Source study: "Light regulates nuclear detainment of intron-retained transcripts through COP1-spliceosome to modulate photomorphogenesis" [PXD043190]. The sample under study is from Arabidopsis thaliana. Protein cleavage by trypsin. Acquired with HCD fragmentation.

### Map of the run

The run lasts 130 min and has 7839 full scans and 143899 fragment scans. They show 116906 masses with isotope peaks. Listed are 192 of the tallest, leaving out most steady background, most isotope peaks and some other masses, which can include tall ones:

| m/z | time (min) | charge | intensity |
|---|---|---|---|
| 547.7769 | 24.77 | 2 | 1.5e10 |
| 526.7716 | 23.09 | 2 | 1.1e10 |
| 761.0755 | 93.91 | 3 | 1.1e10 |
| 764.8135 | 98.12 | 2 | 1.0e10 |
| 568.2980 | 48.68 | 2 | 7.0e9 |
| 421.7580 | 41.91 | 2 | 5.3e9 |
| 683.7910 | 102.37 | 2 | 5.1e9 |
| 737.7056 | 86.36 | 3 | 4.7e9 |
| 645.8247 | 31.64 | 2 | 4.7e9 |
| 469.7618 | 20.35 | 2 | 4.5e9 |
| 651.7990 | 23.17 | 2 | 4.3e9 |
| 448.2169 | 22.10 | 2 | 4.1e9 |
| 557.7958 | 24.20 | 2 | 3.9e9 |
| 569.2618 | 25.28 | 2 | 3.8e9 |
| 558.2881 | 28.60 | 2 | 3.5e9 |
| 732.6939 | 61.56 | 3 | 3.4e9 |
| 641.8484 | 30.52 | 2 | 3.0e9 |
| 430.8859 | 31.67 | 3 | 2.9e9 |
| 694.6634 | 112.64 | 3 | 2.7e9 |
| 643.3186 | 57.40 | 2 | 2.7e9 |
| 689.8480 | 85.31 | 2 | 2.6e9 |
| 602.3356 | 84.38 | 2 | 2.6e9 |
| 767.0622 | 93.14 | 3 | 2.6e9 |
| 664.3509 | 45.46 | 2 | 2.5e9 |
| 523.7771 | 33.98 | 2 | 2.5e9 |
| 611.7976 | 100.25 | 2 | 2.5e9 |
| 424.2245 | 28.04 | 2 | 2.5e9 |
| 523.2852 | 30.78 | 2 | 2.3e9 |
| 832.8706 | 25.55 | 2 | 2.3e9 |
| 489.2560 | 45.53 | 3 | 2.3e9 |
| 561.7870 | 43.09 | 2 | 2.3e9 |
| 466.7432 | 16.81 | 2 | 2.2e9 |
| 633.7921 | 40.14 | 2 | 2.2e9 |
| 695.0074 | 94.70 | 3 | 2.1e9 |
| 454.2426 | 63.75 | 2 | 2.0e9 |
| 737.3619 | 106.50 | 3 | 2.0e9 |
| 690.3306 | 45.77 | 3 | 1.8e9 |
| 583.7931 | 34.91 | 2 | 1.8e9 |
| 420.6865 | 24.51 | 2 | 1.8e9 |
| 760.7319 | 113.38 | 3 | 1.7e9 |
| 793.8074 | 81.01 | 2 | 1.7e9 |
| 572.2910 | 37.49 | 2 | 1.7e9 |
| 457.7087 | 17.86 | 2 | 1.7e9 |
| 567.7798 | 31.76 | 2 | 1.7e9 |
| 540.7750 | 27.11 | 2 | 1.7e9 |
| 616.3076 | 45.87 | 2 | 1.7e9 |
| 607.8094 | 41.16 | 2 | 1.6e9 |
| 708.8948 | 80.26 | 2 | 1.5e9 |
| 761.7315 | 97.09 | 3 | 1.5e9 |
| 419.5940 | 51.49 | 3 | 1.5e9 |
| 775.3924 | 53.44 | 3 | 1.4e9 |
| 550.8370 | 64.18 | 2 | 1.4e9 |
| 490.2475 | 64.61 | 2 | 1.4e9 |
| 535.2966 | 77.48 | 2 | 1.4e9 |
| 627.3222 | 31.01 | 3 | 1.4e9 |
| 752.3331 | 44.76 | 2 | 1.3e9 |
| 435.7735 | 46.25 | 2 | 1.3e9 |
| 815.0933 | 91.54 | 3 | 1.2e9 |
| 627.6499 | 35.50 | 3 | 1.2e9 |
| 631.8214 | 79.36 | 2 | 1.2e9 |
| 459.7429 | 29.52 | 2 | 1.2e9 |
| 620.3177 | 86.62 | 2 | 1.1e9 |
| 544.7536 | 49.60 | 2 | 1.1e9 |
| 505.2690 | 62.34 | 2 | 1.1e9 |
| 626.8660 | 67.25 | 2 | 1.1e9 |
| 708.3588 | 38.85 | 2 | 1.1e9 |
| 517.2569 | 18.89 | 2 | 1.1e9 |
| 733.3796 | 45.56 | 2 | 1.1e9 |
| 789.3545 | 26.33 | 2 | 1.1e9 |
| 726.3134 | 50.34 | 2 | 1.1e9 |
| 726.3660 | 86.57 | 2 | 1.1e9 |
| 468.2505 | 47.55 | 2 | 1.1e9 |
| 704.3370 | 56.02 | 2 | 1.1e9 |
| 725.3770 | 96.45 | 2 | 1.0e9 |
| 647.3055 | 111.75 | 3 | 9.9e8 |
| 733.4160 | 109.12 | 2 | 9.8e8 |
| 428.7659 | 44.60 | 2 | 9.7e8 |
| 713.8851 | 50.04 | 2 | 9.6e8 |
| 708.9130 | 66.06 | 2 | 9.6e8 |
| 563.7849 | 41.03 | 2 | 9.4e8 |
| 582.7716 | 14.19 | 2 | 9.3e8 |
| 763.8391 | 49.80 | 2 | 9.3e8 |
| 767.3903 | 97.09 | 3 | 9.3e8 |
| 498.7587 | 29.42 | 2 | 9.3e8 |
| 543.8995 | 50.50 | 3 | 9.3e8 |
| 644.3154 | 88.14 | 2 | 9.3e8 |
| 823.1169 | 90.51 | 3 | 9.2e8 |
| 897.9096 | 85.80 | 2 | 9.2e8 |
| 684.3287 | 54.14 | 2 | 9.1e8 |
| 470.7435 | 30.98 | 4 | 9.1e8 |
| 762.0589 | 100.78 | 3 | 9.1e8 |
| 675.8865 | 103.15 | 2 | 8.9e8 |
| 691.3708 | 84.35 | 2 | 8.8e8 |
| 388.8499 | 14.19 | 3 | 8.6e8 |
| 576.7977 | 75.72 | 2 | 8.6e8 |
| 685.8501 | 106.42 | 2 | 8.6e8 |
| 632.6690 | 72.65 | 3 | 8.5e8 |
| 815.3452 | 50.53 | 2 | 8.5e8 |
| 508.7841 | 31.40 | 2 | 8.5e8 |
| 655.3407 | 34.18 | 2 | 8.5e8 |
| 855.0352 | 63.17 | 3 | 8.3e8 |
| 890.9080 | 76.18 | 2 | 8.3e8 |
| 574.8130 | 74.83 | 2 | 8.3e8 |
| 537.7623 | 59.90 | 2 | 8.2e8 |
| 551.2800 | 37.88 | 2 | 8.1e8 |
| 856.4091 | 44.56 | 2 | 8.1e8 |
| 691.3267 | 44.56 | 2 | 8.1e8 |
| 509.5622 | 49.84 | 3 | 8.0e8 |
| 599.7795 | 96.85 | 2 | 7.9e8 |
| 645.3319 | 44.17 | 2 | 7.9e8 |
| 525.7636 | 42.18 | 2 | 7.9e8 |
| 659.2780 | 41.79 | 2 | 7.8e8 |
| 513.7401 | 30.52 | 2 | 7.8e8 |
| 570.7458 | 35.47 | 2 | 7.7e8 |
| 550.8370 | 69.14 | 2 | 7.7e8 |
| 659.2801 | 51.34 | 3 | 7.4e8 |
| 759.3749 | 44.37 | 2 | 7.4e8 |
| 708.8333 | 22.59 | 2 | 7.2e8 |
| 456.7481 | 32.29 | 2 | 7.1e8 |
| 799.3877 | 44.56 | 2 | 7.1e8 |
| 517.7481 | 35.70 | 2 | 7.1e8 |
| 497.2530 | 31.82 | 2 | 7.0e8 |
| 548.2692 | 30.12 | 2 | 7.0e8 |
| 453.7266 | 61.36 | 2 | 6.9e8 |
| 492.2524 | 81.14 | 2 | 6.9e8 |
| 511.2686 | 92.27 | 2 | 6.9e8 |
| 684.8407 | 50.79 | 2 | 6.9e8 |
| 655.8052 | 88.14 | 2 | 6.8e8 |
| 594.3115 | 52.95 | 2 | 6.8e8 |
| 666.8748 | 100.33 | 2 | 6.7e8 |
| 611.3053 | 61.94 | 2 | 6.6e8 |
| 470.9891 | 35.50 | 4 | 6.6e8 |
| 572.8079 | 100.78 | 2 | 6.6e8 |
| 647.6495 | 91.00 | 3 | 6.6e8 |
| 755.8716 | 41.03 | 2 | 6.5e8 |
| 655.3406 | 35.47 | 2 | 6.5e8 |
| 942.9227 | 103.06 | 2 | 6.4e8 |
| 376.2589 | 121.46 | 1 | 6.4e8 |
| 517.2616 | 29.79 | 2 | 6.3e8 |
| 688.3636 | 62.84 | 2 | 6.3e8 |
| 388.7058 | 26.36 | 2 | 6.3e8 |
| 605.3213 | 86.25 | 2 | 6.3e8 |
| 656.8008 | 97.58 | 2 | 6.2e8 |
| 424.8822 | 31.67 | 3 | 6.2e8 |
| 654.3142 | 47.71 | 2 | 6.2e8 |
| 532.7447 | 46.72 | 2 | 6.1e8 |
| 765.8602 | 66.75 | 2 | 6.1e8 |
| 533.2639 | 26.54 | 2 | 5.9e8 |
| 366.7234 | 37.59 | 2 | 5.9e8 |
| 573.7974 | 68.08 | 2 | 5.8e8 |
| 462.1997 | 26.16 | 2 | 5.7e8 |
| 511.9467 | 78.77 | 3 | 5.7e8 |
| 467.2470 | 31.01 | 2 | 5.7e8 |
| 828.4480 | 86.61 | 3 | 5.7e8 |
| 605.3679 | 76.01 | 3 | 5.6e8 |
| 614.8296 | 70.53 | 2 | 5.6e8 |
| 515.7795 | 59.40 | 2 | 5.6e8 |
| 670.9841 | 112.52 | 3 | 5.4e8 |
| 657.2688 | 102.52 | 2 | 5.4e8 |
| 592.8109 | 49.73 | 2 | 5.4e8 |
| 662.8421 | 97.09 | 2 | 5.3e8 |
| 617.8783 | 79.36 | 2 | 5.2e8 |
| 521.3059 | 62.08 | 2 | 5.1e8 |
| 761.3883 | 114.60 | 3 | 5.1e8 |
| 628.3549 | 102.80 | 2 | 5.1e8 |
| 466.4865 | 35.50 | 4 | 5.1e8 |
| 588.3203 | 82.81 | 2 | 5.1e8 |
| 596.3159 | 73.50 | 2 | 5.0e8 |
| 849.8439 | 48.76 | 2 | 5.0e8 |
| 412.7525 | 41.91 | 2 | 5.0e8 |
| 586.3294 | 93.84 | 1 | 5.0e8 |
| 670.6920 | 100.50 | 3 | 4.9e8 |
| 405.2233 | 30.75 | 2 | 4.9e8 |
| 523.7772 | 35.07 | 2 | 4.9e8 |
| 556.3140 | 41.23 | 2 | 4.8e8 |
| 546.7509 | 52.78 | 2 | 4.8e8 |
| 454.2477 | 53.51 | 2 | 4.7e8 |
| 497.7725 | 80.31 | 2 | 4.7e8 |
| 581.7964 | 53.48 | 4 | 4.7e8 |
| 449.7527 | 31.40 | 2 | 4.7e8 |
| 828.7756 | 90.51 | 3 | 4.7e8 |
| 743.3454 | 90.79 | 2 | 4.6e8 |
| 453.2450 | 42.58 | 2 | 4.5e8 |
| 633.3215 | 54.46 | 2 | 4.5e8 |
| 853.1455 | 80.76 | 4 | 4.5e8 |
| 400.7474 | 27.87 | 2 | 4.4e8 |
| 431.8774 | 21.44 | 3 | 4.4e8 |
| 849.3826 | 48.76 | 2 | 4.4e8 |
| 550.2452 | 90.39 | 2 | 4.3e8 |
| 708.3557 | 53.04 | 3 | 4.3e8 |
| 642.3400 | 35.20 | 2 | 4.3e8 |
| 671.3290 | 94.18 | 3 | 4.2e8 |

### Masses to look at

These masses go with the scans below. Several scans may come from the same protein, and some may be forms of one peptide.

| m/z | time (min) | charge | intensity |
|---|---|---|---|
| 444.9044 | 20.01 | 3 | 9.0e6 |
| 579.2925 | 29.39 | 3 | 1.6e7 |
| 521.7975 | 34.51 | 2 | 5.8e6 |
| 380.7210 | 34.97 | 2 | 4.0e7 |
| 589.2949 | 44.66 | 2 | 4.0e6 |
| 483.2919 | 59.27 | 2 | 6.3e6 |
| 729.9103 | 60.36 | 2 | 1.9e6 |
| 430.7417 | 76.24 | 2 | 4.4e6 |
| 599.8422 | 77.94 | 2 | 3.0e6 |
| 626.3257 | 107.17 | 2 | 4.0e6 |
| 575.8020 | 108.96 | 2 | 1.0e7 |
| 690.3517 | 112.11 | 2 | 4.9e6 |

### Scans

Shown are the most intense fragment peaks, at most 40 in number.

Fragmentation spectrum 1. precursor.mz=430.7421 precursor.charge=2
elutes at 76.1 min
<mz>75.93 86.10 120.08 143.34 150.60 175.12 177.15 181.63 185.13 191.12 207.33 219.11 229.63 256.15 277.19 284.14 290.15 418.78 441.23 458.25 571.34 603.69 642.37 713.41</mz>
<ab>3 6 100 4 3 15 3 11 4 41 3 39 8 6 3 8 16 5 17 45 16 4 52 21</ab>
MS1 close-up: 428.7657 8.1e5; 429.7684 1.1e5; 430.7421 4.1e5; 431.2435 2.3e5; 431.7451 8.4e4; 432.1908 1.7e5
Peak assignments: y1 +R at 175.12; y3 +PW at 458.25; y4 +L at 571.34; y5 +A at 642.37; y6 +A at 713.41; b2 +FA at 219.11; b3 +A at 290.15; y3-17 at 441.23; a2 at 191.12; internal AL at 185.13; internal PW-28 at 256.15; internal PW at 284.14; imm L/I at 86.10; imm F at 120.08
ID: FAALPWR (99%)
Source protein: Uncharacterized oxidoreductase At1g06690, chloroplastic (At1g06690, Q94A68)

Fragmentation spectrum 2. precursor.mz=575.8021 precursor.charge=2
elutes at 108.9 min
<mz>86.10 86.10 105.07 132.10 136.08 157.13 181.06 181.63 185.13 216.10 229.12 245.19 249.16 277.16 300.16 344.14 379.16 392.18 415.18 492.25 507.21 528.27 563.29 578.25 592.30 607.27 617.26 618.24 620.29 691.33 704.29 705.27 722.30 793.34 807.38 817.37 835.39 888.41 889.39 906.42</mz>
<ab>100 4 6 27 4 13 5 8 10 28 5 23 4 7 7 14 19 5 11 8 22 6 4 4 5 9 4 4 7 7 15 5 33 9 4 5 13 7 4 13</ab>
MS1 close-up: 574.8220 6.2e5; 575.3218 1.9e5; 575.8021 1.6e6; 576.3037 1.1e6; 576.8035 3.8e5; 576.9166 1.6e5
Peak assignments: y1 +L at 132.10; y2 +I at 245.19; b2 +SQ at 216.10; b3 +Y at 379.16; b4 +L at 492.25; b5 +D at 607.27; b6 +D at 722.30; b7 +I at 835.39; b8 +A at 906.42; b6-18 at 704.29; b6-17 at 705.27; b7-18 at 817.37; b8-18 at 888.41; b8-17 at 889.39; internal IA-28 at 157.13; internal IA at 185.13; internal LD at 229.12; internal YL-28 at 249.16; internal YL at 277.16; internal DIA at 300.16; internal LDD at 344.14; internal YLD at 392.18; internal DDIA at 415.18; internal YLDD at 507.21; imm L/I at 86.10; imm Y at 136.08
ID: SQYLDDIAIL (99%)
Source protein: Chaperonin 60 subunit beta 1, chloroplastic (CPN60B1, P21240) (or a close relative)

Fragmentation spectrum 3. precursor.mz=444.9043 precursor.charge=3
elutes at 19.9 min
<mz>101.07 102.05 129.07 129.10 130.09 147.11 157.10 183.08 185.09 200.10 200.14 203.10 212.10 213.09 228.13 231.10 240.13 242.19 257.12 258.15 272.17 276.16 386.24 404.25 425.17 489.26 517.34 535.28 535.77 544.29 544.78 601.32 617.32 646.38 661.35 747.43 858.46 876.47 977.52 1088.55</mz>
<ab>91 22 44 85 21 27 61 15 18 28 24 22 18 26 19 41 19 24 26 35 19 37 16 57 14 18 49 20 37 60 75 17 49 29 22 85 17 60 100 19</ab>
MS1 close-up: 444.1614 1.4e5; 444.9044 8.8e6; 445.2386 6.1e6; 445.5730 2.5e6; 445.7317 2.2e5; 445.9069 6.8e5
Peak assignments: y1 +K at 147.11; y2 +E at 276.16; y3 +K at 404.25; y4 +L at 517.34; y5 +E at 646.38; y6 +T at 747.43; y7 +E at 876.47; y8 +T at 977.52; y8(2+) at 489.26; y11(2+) +GAQ at 617.32; b2 +VG at 157.10; b3 +A at 228.13; y1-17 at 130.09; y2-18 at 258.15; y3-18 at 386.24; y7-18 at 858.46; y9-17 at 1088.55; y9-18(2+) at 544.29; y9-17(2+) at 544.78; a2 at 129.10; a3 at 200.14; internal GA at 129.07; internal AQ at 200.10; internal TE-28 at 203.10; internal TE-18 at 213.09; internal TE at 231.10; internal LK at 242.19; internal GAQ at 257.12; imm Q at 101.07; imm E at 102.05
ID: VGAQTETELKEK (99%)
Source protein: Chaperonin 60 subunit beta 1, chloroplastic (CPN60B1, P21240) (or a close relative)

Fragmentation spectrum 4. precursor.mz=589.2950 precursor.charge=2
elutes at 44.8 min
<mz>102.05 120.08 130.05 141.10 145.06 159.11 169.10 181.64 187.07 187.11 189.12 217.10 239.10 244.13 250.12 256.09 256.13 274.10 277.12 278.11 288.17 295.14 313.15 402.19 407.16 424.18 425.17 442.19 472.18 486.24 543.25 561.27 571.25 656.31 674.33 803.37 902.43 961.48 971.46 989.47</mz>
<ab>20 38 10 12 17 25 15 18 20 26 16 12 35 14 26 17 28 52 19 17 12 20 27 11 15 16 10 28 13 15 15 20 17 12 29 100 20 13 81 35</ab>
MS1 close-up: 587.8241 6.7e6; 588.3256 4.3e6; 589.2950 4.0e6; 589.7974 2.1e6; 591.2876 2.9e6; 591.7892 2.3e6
Peak assignments: y2 +VA at 189.12; b6 at 674.33; b7 +E at 803.37; b7(2+) at 402.19; b8 +V at 902.43; b9 +S at 989.47; b6-18 at 656.31; b9-18 at 971.46; b9-18(2+) at 486.24; a1 at 102.05; a9 at 961.48
ID: ERYPGAEVSVA (75%)
Source protein: Uncharacterized oxidoreductase At1g06690, chloroplastic (At1g06690, Q94A68), if the peptide is right

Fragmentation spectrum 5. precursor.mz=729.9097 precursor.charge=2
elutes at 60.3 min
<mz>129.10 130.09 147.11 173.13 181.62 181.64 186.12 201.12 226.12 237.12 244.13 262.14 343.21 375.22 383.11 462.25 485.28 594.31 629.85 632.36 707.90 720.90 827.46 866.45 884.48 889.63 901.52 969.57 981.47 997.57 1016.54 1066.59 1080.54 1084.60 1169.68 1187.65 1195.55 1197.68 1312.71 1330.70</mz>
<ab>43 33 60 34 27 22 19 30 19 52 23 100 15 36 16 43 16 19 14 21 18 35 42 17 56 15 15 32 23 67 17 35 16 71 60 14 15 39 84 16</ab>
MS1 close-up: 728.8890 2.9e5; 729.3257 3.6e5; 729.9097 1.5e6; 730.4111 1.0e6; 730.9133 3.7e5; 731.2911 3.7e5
Peak assignments: y1 +K at 147.11; y2 +D at 262.14; y3 +L at 375.22; y4 +S at 462.25; y6 +GL at 632.36; y11(2+) at 629.85; b2 +TV at 201.12; b7 at 827.46; b8 +G at 884.48; b9 +L at 997.57; b10 +S at 1084.60; b11 +L at 1197.68; b12 +D at 1312.71; y1-18 at 129.10; y1-17 at 130.09; y2-18 at 244.13; b10-18 at 1066.59; a2 at 173.13; a9 at 969.57; a11 at 1169.68; parent-18(2+) at 720.90
ID: TVIREEVGLSLDK (99%)
Source protein: Chaperonin 60 subunit beta 1, chloroplastic (CPN60B1, P21240) (or a close relative)

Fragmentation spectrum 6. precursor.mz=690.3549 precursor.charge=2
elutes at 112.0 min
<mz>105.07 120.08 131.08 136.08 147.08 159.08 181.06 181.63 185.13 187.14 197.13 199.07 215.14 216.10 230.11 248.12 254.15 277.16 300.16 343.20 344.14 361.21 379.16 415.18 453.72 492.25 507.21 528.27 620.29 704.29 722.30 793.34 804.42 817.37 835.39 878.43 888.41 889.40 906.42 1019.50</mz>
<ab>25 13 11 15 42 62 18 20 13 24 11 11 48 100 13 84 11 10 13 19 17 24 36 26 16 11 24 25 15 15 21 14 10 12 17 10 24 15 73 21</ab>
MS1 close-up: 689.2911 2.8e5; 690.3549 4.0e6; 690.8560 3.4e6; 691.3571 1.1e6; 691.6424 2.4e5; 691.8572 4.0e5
Compared with scan 2, this peptide measures about 229.11 Da heavier. Recurring here: that scan's b2, b3, b4, b6, b7 and b8. Shifted by that mass: that scan's y1 to 361.21 (y4 here).
Peak assignments: y2 +GA at 147.08; y3 +T at 248.12; y4 +L at 361.21; b2 +SQ at 216.10; b3 +Y at 379.16; b4 +L at 492.25; b6 +DD at 722.30; b7 +I at 835.39; b8 +A at 906.42; b9 +I at 1019.50; y3-18 at 230.11; y4-18 at 343.20; b2-17 at 199.07; b6-18 at 704.29; b7-18 at 817.37; b8-18 at 888.41; b8-17 at 889.40; a8 at 878.43; internal TG-28 at 131.08; internal TG at 159.08; internal IA at 185.13; internal LT-28 at 187.14; internal LT-18 at 197.13; internal LT at 215.14; internal YL at 277.16; internal DIA at 300.16; internal LDD at 344.14; internal DDIA at 415.18; internal YLDD at 507.21; imm Y at 136.08
ID: SQYLDDIAILTGA (99%)
Source protein: Chaperonin 60 subunit beta 1, chloroplastic (CPN60B1, P21240) (or a close relative)

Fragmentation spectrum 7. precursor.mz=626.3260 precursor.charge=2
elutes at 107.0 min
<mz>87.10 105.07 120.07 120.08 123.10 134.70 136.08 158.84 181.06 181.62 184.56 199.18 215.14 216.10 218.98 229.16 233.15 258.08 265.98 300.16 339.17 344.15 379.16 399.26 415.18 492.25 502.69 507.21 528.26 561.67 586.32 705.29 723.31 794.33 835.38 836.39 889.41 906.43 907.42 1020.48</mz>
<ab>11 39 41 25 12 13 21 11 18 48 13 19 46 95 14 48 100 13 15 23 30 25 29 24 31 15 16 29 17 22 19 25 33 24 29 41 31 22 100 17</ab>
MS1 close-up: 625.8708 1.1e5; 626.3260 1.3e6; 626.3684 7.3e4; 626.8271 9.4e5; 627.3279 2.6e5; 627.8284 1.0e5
Relative to scan 2, this peptide measures about 101.05 Da heavier. Shared peaks include scan 2's b2, b3, b4, b7 and b8. Moved by the same mass: that scan's y1 to 233.15 (y2 here).
Peak assignments: y1 +T at 120.07; y2 +L at 233.15; b2 +SQ at 216.10; b3 +Y at 379.16; b4 +L at 492.25; b7 +DDI at 835.38; b8 +A at 906.43; y2-18 at 215.14; y4-18 at 399.26; internal DIA at 300.16; internal LDD at 344.15; internal DDIA at 415.18; internal YLDD at 507.21; imm Y at 136.08
ID: SQYLDDIAILT (99%)
Source protein: Chaperonin 60 subunit beta 1, chloroplastic (CPN60B1, P21240) (or a close relative)

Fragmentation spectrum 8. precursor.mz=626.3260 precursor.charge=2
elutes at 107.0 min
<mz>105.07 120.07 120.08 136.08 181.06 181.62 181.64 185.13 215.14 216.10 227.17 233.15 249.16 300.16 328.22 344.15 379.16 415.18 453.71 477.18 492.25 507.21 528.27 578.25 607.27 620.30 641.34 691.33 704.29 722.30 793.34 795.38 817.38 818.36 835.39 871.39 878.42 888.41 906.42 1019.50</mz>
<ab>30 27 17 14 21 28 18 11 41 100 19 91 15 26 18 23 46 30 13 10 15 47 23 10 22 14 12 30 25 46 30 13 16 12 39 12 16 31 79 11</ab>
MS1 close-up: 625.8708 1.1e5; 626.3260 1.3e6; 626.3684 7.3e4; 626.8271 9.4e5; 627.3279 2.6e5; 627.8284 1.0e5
Same precursor as scan 7 and at about the same time. Shared peaks include scan 7's b2, b3, b4, b7, b8, y1 and y2.
Peak assignments: y1 +T at 120.07; y2 +L at 233.15; b2 +SQ at 216.10; b3 +Y at 379.16; b4 +L at 492.25; b5 +D at 607.27; b6 +D at 722.30; b7 +I at 835.39; b8 +A at 906.42; b9 +I at 1019.50; y2-18 at 215.14; y3-18 at 328.22; b6-18 at 704.29; b7-18 at 817.38; b7-17 at 818.36; b8-18 at 888.41; a8 at 878.42; internal IA at 185.13; internal IL at 227.17; internal DIA at 300.16; internal LDD at 344.15; internal DDIA at 415.18; internal YLDD at 507.21; imm Y at 136.08
ID: SQYLDDIAILT (99%)
Source protein: Chaperonin 60 subunit beta 1, chloroplastic (CPN60B1, P21240) (or a close relative)

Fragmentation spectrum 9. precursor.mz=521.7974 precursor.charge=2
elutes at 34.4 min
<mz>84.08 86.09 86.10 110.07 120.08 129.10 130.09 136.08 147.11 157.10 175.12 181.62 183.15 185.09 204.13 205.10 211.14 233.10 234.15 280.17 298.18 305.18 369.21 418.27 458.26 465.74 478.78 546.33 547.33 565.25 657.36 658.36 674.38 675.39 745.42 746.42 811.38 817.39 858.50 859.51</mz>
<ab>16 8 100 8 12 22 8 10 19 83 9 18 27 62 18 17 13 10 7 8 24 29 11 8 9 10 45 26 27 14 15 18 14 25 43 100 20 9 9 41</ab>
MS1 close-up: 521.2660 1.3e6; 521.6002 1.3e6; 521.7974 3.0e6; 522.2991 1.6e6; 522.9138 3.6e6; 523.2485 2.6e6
Peak assignments: y1 +K at 147.11; y2 +G at 204.13; y3 +T at 305.18; y4 +L at 418.27; y6 +GA at 546.33; y7 +Q at 674.38; y8 +A at 745.42; y9 +I at 858.50; b2 +SP at 185.09; b3 +I at 298.18; b4 +A at 369.21; y1-18 at 129.10; y1-17 at 130.09; y7-17 at 657.36; b3-18 at 280.17; a2 at 157.10; internal PI-28 at 183.15; internal PI at 211.14; imm K-17 at 84.08; imm L/I at 86.10
ID: SPIAQGALTGK (99%)
Source protein: Uncharacterized oxidoreductase At1g06690, chloroplastic (At1g06690, Q94A68)

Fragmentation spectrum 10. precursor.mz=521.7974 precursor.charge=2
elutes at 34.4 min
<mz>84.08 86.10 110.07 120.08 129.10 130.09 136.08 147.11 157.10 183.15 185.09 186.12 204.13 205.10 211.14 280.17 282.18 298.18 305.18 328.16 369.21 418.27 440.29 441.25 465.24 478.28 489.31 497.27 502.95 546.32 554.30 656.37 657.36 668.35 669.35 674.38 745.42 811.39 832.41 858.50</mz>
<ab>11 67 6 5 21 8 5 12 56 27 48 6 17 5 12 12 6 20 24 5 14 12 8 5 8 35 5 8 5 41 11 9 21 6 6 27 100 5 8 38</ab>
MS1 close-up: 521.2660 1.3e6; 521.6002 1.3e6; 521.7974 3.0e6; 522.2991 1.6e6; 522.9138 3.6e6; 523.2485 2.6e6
The same precursor as scan 9 and at about the same time. Shared peaks include scan 9's y1, y2, y3, y4, y6, y7, y8 and y9.
Peak assignments: y1 +K at 147.11; y2 +G at 204.13; y3 +T at 305.18; y4 +L at 418.27; y5 +A at 489.31; y6 +G at 546.32; y7 +Q at 674.38; y8 +A at 745.42; y9 +I at 858.50; y10(2+) +P at 478.28; b2 +SP at 185.09; b3 +I at 298.18; b4 +A at 369.21; b5 +Q at 497.27; y1-18 at 129.10; y1-17 at 130.09; y2-18 at 186.12; y7-18 at 656.37; y7-17 at 657.36; b3-18 at 280.17; a2 at 157.10; internal PI-28 at 183.15; internal PI at 211.14; internal PIA at 282.18; internal AQGA at 328.16; imm K-17 at 84.08; imm L/I at 86.10
ID: SPIAQGALTGK (99%)
Source protein: Uncharacterized oxidoreductase At1g06690, chloroplastic (At1g06690, Q94A68)

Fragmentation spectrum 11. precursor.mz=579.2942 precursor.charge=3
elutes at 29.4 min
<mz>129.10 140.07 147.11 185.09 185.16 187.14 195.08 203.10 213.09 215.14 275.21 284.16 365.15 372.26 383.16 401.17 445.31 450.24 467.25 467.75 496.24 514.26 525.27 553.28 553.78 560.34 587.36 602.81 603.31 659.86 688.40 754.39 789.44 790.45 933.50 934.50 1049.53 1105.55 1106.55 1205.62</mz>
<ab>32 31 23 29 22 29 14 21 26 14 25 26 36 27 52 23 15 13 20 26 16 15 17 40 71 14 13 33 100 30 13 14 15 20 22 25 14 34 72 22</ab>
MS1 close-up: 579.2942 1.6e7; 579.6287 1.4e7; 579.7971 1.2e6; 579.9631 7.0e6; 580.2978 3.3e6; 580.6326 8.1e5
Peak assignments: y1 +K at 147.11; y2 +K at 275.21; y4 +AV at 445.31; y5 +D at 560.34; y6 +Q at 688.40; y7 +T at 789.44; y9 +GS at 933.50; y9(2+) at 467.25; y11 +GD at 1105.55; y11(2+) at 553.28; y12(2+) +V at 602.81; y1-18 at 129.10; b2-18 at 213.09; b4-18 at 401.17; a2 at 203.10; y9 iso1 at 934.50
ID: ETSTIVGDGSTQDAVKK (99%)
Source protein: Chaperonin 60 subunit beta 1, chloroplastic (CPN60B1, P21240)

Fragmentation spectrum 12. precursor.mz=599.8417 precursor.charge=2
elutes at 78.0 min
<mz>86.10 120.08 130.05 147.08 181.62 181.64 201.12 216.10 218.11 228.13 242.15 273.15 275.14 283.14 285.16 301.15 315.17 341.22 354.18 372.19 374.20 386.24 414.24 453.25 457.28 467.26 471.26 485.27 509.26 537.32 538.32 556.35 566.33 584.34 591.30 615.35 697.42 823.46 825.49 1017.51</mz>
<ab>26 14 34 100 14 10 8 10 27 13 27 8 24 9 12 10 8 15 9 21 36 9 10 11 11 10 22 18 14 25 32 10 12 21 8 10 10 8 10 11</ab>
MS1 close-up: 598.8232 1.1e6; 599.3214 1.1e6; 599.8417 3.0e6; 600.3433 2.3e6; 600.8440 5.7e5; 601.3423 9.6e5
Peak assignments: y1 +Q at 147.08; y2 +A at 218.11; y3 +G at 275.14; y4 +V at 374.20; y6 +IQ at 615.35; b2 +LS at 201.12; b4 +GG at 315.17; b5 +V at 414.24; b6 +A at 485.27; b7 +V at 584.34; b8 +I at 697.42; b9 +Q at 825.49; y1-17 at 130.05; b6-18 at 467.26; b7-18 at 566.33; a5 at 386.24; a6 at 457.28; a7 at 556.35; internal QV at 228.13; internal IQ at 242.15; internal QVG at 285.16; internal SGGV at 301.15; internal VIQ at 341.22; imm L/I at 86.10
ID: LSGGVAVIQVGAQ (99%)
Source protein: Chaperonin 60 subunit beta 1, chloroplastic (CPN60B1, P21240) (or a close relative)

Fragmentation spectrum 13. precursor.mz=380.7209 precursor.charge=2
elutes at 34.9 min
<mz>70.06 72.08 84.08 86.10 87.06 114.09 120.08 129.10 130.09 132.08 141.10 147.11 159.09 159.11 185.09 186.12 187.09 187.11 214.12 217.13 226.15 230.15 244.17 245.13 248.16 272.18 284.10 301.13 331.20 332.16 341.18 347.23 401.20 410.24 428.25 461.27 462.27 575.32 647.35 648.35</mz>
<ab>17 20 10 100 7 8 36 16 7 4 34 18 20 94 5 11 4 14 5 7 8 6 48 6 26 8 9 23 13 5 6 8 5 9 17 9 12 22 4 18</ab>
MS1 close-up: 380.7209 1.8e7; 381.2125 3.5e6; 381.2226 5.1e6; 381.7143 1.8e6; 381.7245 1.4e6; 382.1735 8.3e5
Peak assignments: nothing assigned
ID: no reliable match

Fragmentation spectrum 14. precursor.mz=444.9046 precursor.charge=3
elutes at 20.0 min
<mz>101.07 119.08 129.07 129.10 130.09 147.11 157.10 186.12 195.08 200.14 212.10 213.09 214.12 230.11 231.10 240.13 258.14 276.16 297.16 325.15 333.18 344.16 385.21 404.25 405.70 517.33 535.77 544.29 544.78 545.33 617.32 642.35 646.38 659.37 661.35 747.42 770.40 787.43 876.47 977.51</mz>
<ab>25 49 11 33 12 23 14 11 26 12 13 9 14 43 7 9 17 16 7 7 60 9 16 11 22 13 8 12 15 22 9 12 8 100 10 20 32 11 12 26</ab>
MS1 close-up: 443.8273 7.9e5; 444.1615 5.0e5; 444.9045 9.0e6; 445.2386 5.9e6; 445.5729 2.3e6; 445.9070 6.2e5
The same precursor as scan 3 and at about the same time. Shared peaks include scan 3's y2, y3, y4, y5, y6, y7, y8 and y11(2+).
Peak assignments: y1 +K at 147.11; y2 +E at 276.16; y3 +K at 404.25; y4 +L at 517.33; y5 +E at 646.38; y6 +T at 747.42; y7 +E at 876.47; y8 +T at 977.51; y11(2+) +GAQ at 617.32; b2 +VG at 157.10; y1-17 at 130.09; y2-18 at 258.14; y9-18(2+) at 544.29; y9-17(2+) at 544.78; a2 at 129.10; a3 at 200.14; imm Q at 101.07
ID: VGAQTETELKEK (99%)
Source protein: Chaperonin 60 subunit beta 1, chloroplastic (CPN60B1, P21240) (or a close relative)

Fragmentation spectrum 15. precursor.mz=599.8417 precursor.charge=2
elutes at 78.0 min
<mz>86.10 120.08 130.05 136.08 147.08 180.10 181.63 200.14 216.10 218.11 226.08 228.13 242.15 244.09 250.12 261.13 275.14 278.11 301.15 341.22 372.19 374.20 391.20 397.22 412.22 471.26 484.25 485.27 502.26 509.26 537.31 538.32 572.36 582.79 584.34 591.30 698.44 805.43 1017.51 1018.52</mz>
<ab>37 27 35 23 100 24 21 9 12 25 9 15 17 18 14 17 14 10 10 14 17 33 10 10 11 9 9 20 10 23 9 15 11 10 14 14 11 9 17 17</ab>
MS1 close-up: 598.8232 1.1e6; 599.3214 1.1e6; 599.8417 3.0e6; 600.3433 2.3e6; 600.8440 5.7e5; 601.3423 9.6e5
The same precursor as scan 12 and at about the same time. Shared peaks include scan 12's b6, b7, y1, y2, y3 and y4.
Peak assignments: y1 +Q at 147.08; y2 +A at 218.11; y3 +G at 275.14; y4 +V at 374.20; y5 +Q at 502.26; b6 at 485.27; b7 +V at 584.34; y1-17 at 130.05; internal GVA at 228.13; internal SGGV at 301.15; internal VIQ at 341.22; imm L/I at 86.10
ID: LSGGVAVIQVGAQ (99%)
Source protein: Chaperonin 60 subunit beta 1, chloroplastic (CPN60B1, P21240) (or a close relative)

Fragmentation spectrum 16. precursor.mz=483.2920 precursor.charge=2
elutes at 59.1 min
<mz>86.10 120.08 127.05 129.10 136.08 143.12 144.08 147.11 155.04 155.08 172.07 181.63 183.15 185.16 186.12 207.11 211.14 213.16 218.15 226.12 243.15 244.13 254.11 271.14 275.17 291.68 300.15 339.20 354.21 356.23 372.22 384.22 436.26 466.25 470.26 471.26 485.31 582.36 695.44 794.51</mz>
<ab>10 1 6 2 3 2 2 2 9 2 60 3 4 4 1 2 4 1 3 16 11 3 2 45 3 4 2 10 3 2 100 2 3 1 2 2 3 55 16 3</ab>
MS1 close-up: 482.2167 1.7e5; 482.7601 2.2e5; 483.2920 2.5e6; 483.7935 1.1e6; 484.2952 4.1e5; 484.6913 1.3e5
Peak assignments: y1 +K at 147.11; y2 +A at 218.15; y3 +G at 275.17; y4 +P at 372.22; y5 +I at 485.31; y6 +P at 582.36; y6(2+) at 291.68; y7 +I at 695.44; y8 +V at 794.51; b2 +GN at 172.07; b3 +V at 271.14; b4 +I at 384.22; y1-18 at 129.10; y4-18 at 354.21; b2-17 at 155.04; b3-17 at 254.11; a2 at 144.08; a3 at 243.15; a4 at 356.23; internal PG at 155.08; internal IP-28 at 183.15; internal VI-28 at 185.16; internal IP at 211.14; internal VI at 213.16; internal PGA at 226.12; internal IPGA at 339.20; internal PIPGA at 436.26; imm L/I at 86.10
ID: GNVIPIPGAK (99%)
Source protein: Uncharacterized oxidoreductase At1g06690, chloroplastic (At1g06690, Q94A68)

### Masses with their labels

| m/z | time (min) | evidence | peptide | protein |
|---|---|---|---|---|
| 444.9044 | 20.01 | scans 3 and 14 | VGAQTETELKEK | CPN60B1 (or a close relative) |
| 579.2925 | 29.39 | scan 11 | ETSTIVGDGSTQDAVKK | CPN60B1 |
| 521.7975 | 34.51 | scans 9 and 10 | SPIAQGALTGK | At1g06690 |
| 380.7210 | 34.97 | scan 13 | unknown | - |
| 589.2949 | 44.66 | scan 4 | ERYPGAEVSVA (uncertain) | At1g06690, if the peptide is right |
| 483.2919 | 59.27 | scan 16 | GNVIPIPGAK | At1g06690 |
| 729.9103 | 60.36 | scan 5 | TVIREEVGLSLDK | CPN60B1 (or a close relative) |
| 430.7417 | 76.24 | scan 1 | FAALPWR | At1g06690 |
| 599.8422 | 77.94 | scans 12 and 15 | LSGGVAVIQVGAQ | CPN60B1 (or a close relative) |
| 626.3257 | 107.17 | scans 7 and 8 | SQYLDDIAILT | CPN60B1 (or a close relative) |
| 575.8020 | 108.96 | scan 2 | SQYLDDIAIL | CPN60B1 (or a close relative) |
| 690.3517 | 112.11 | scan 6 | SQYLDDIAILTGA | CPN60B1 (or a close relative) |

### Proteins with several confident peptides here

- Scans 1, 9, 10 and 16: 3 peptides of Uncharacterized oxidoreductase At1g06690, chloroplastic (At1g06690, Q94A68). These scans cover residues 145-151, 263-273 and 326-335 of its 377 residues. Scan 4 may belong here too.
- Scans 2, 3, 5, 6, 7, 8, 11, 12, 14 and 15: 7 peptides of Chaperonin 60 subunit beta 1, chloroplastic (CPN60B1, P21240). These scans cover residues 340-365, 382-398 and 426-446 of its 600 residues. 6 of the peptides could also come from a close relative.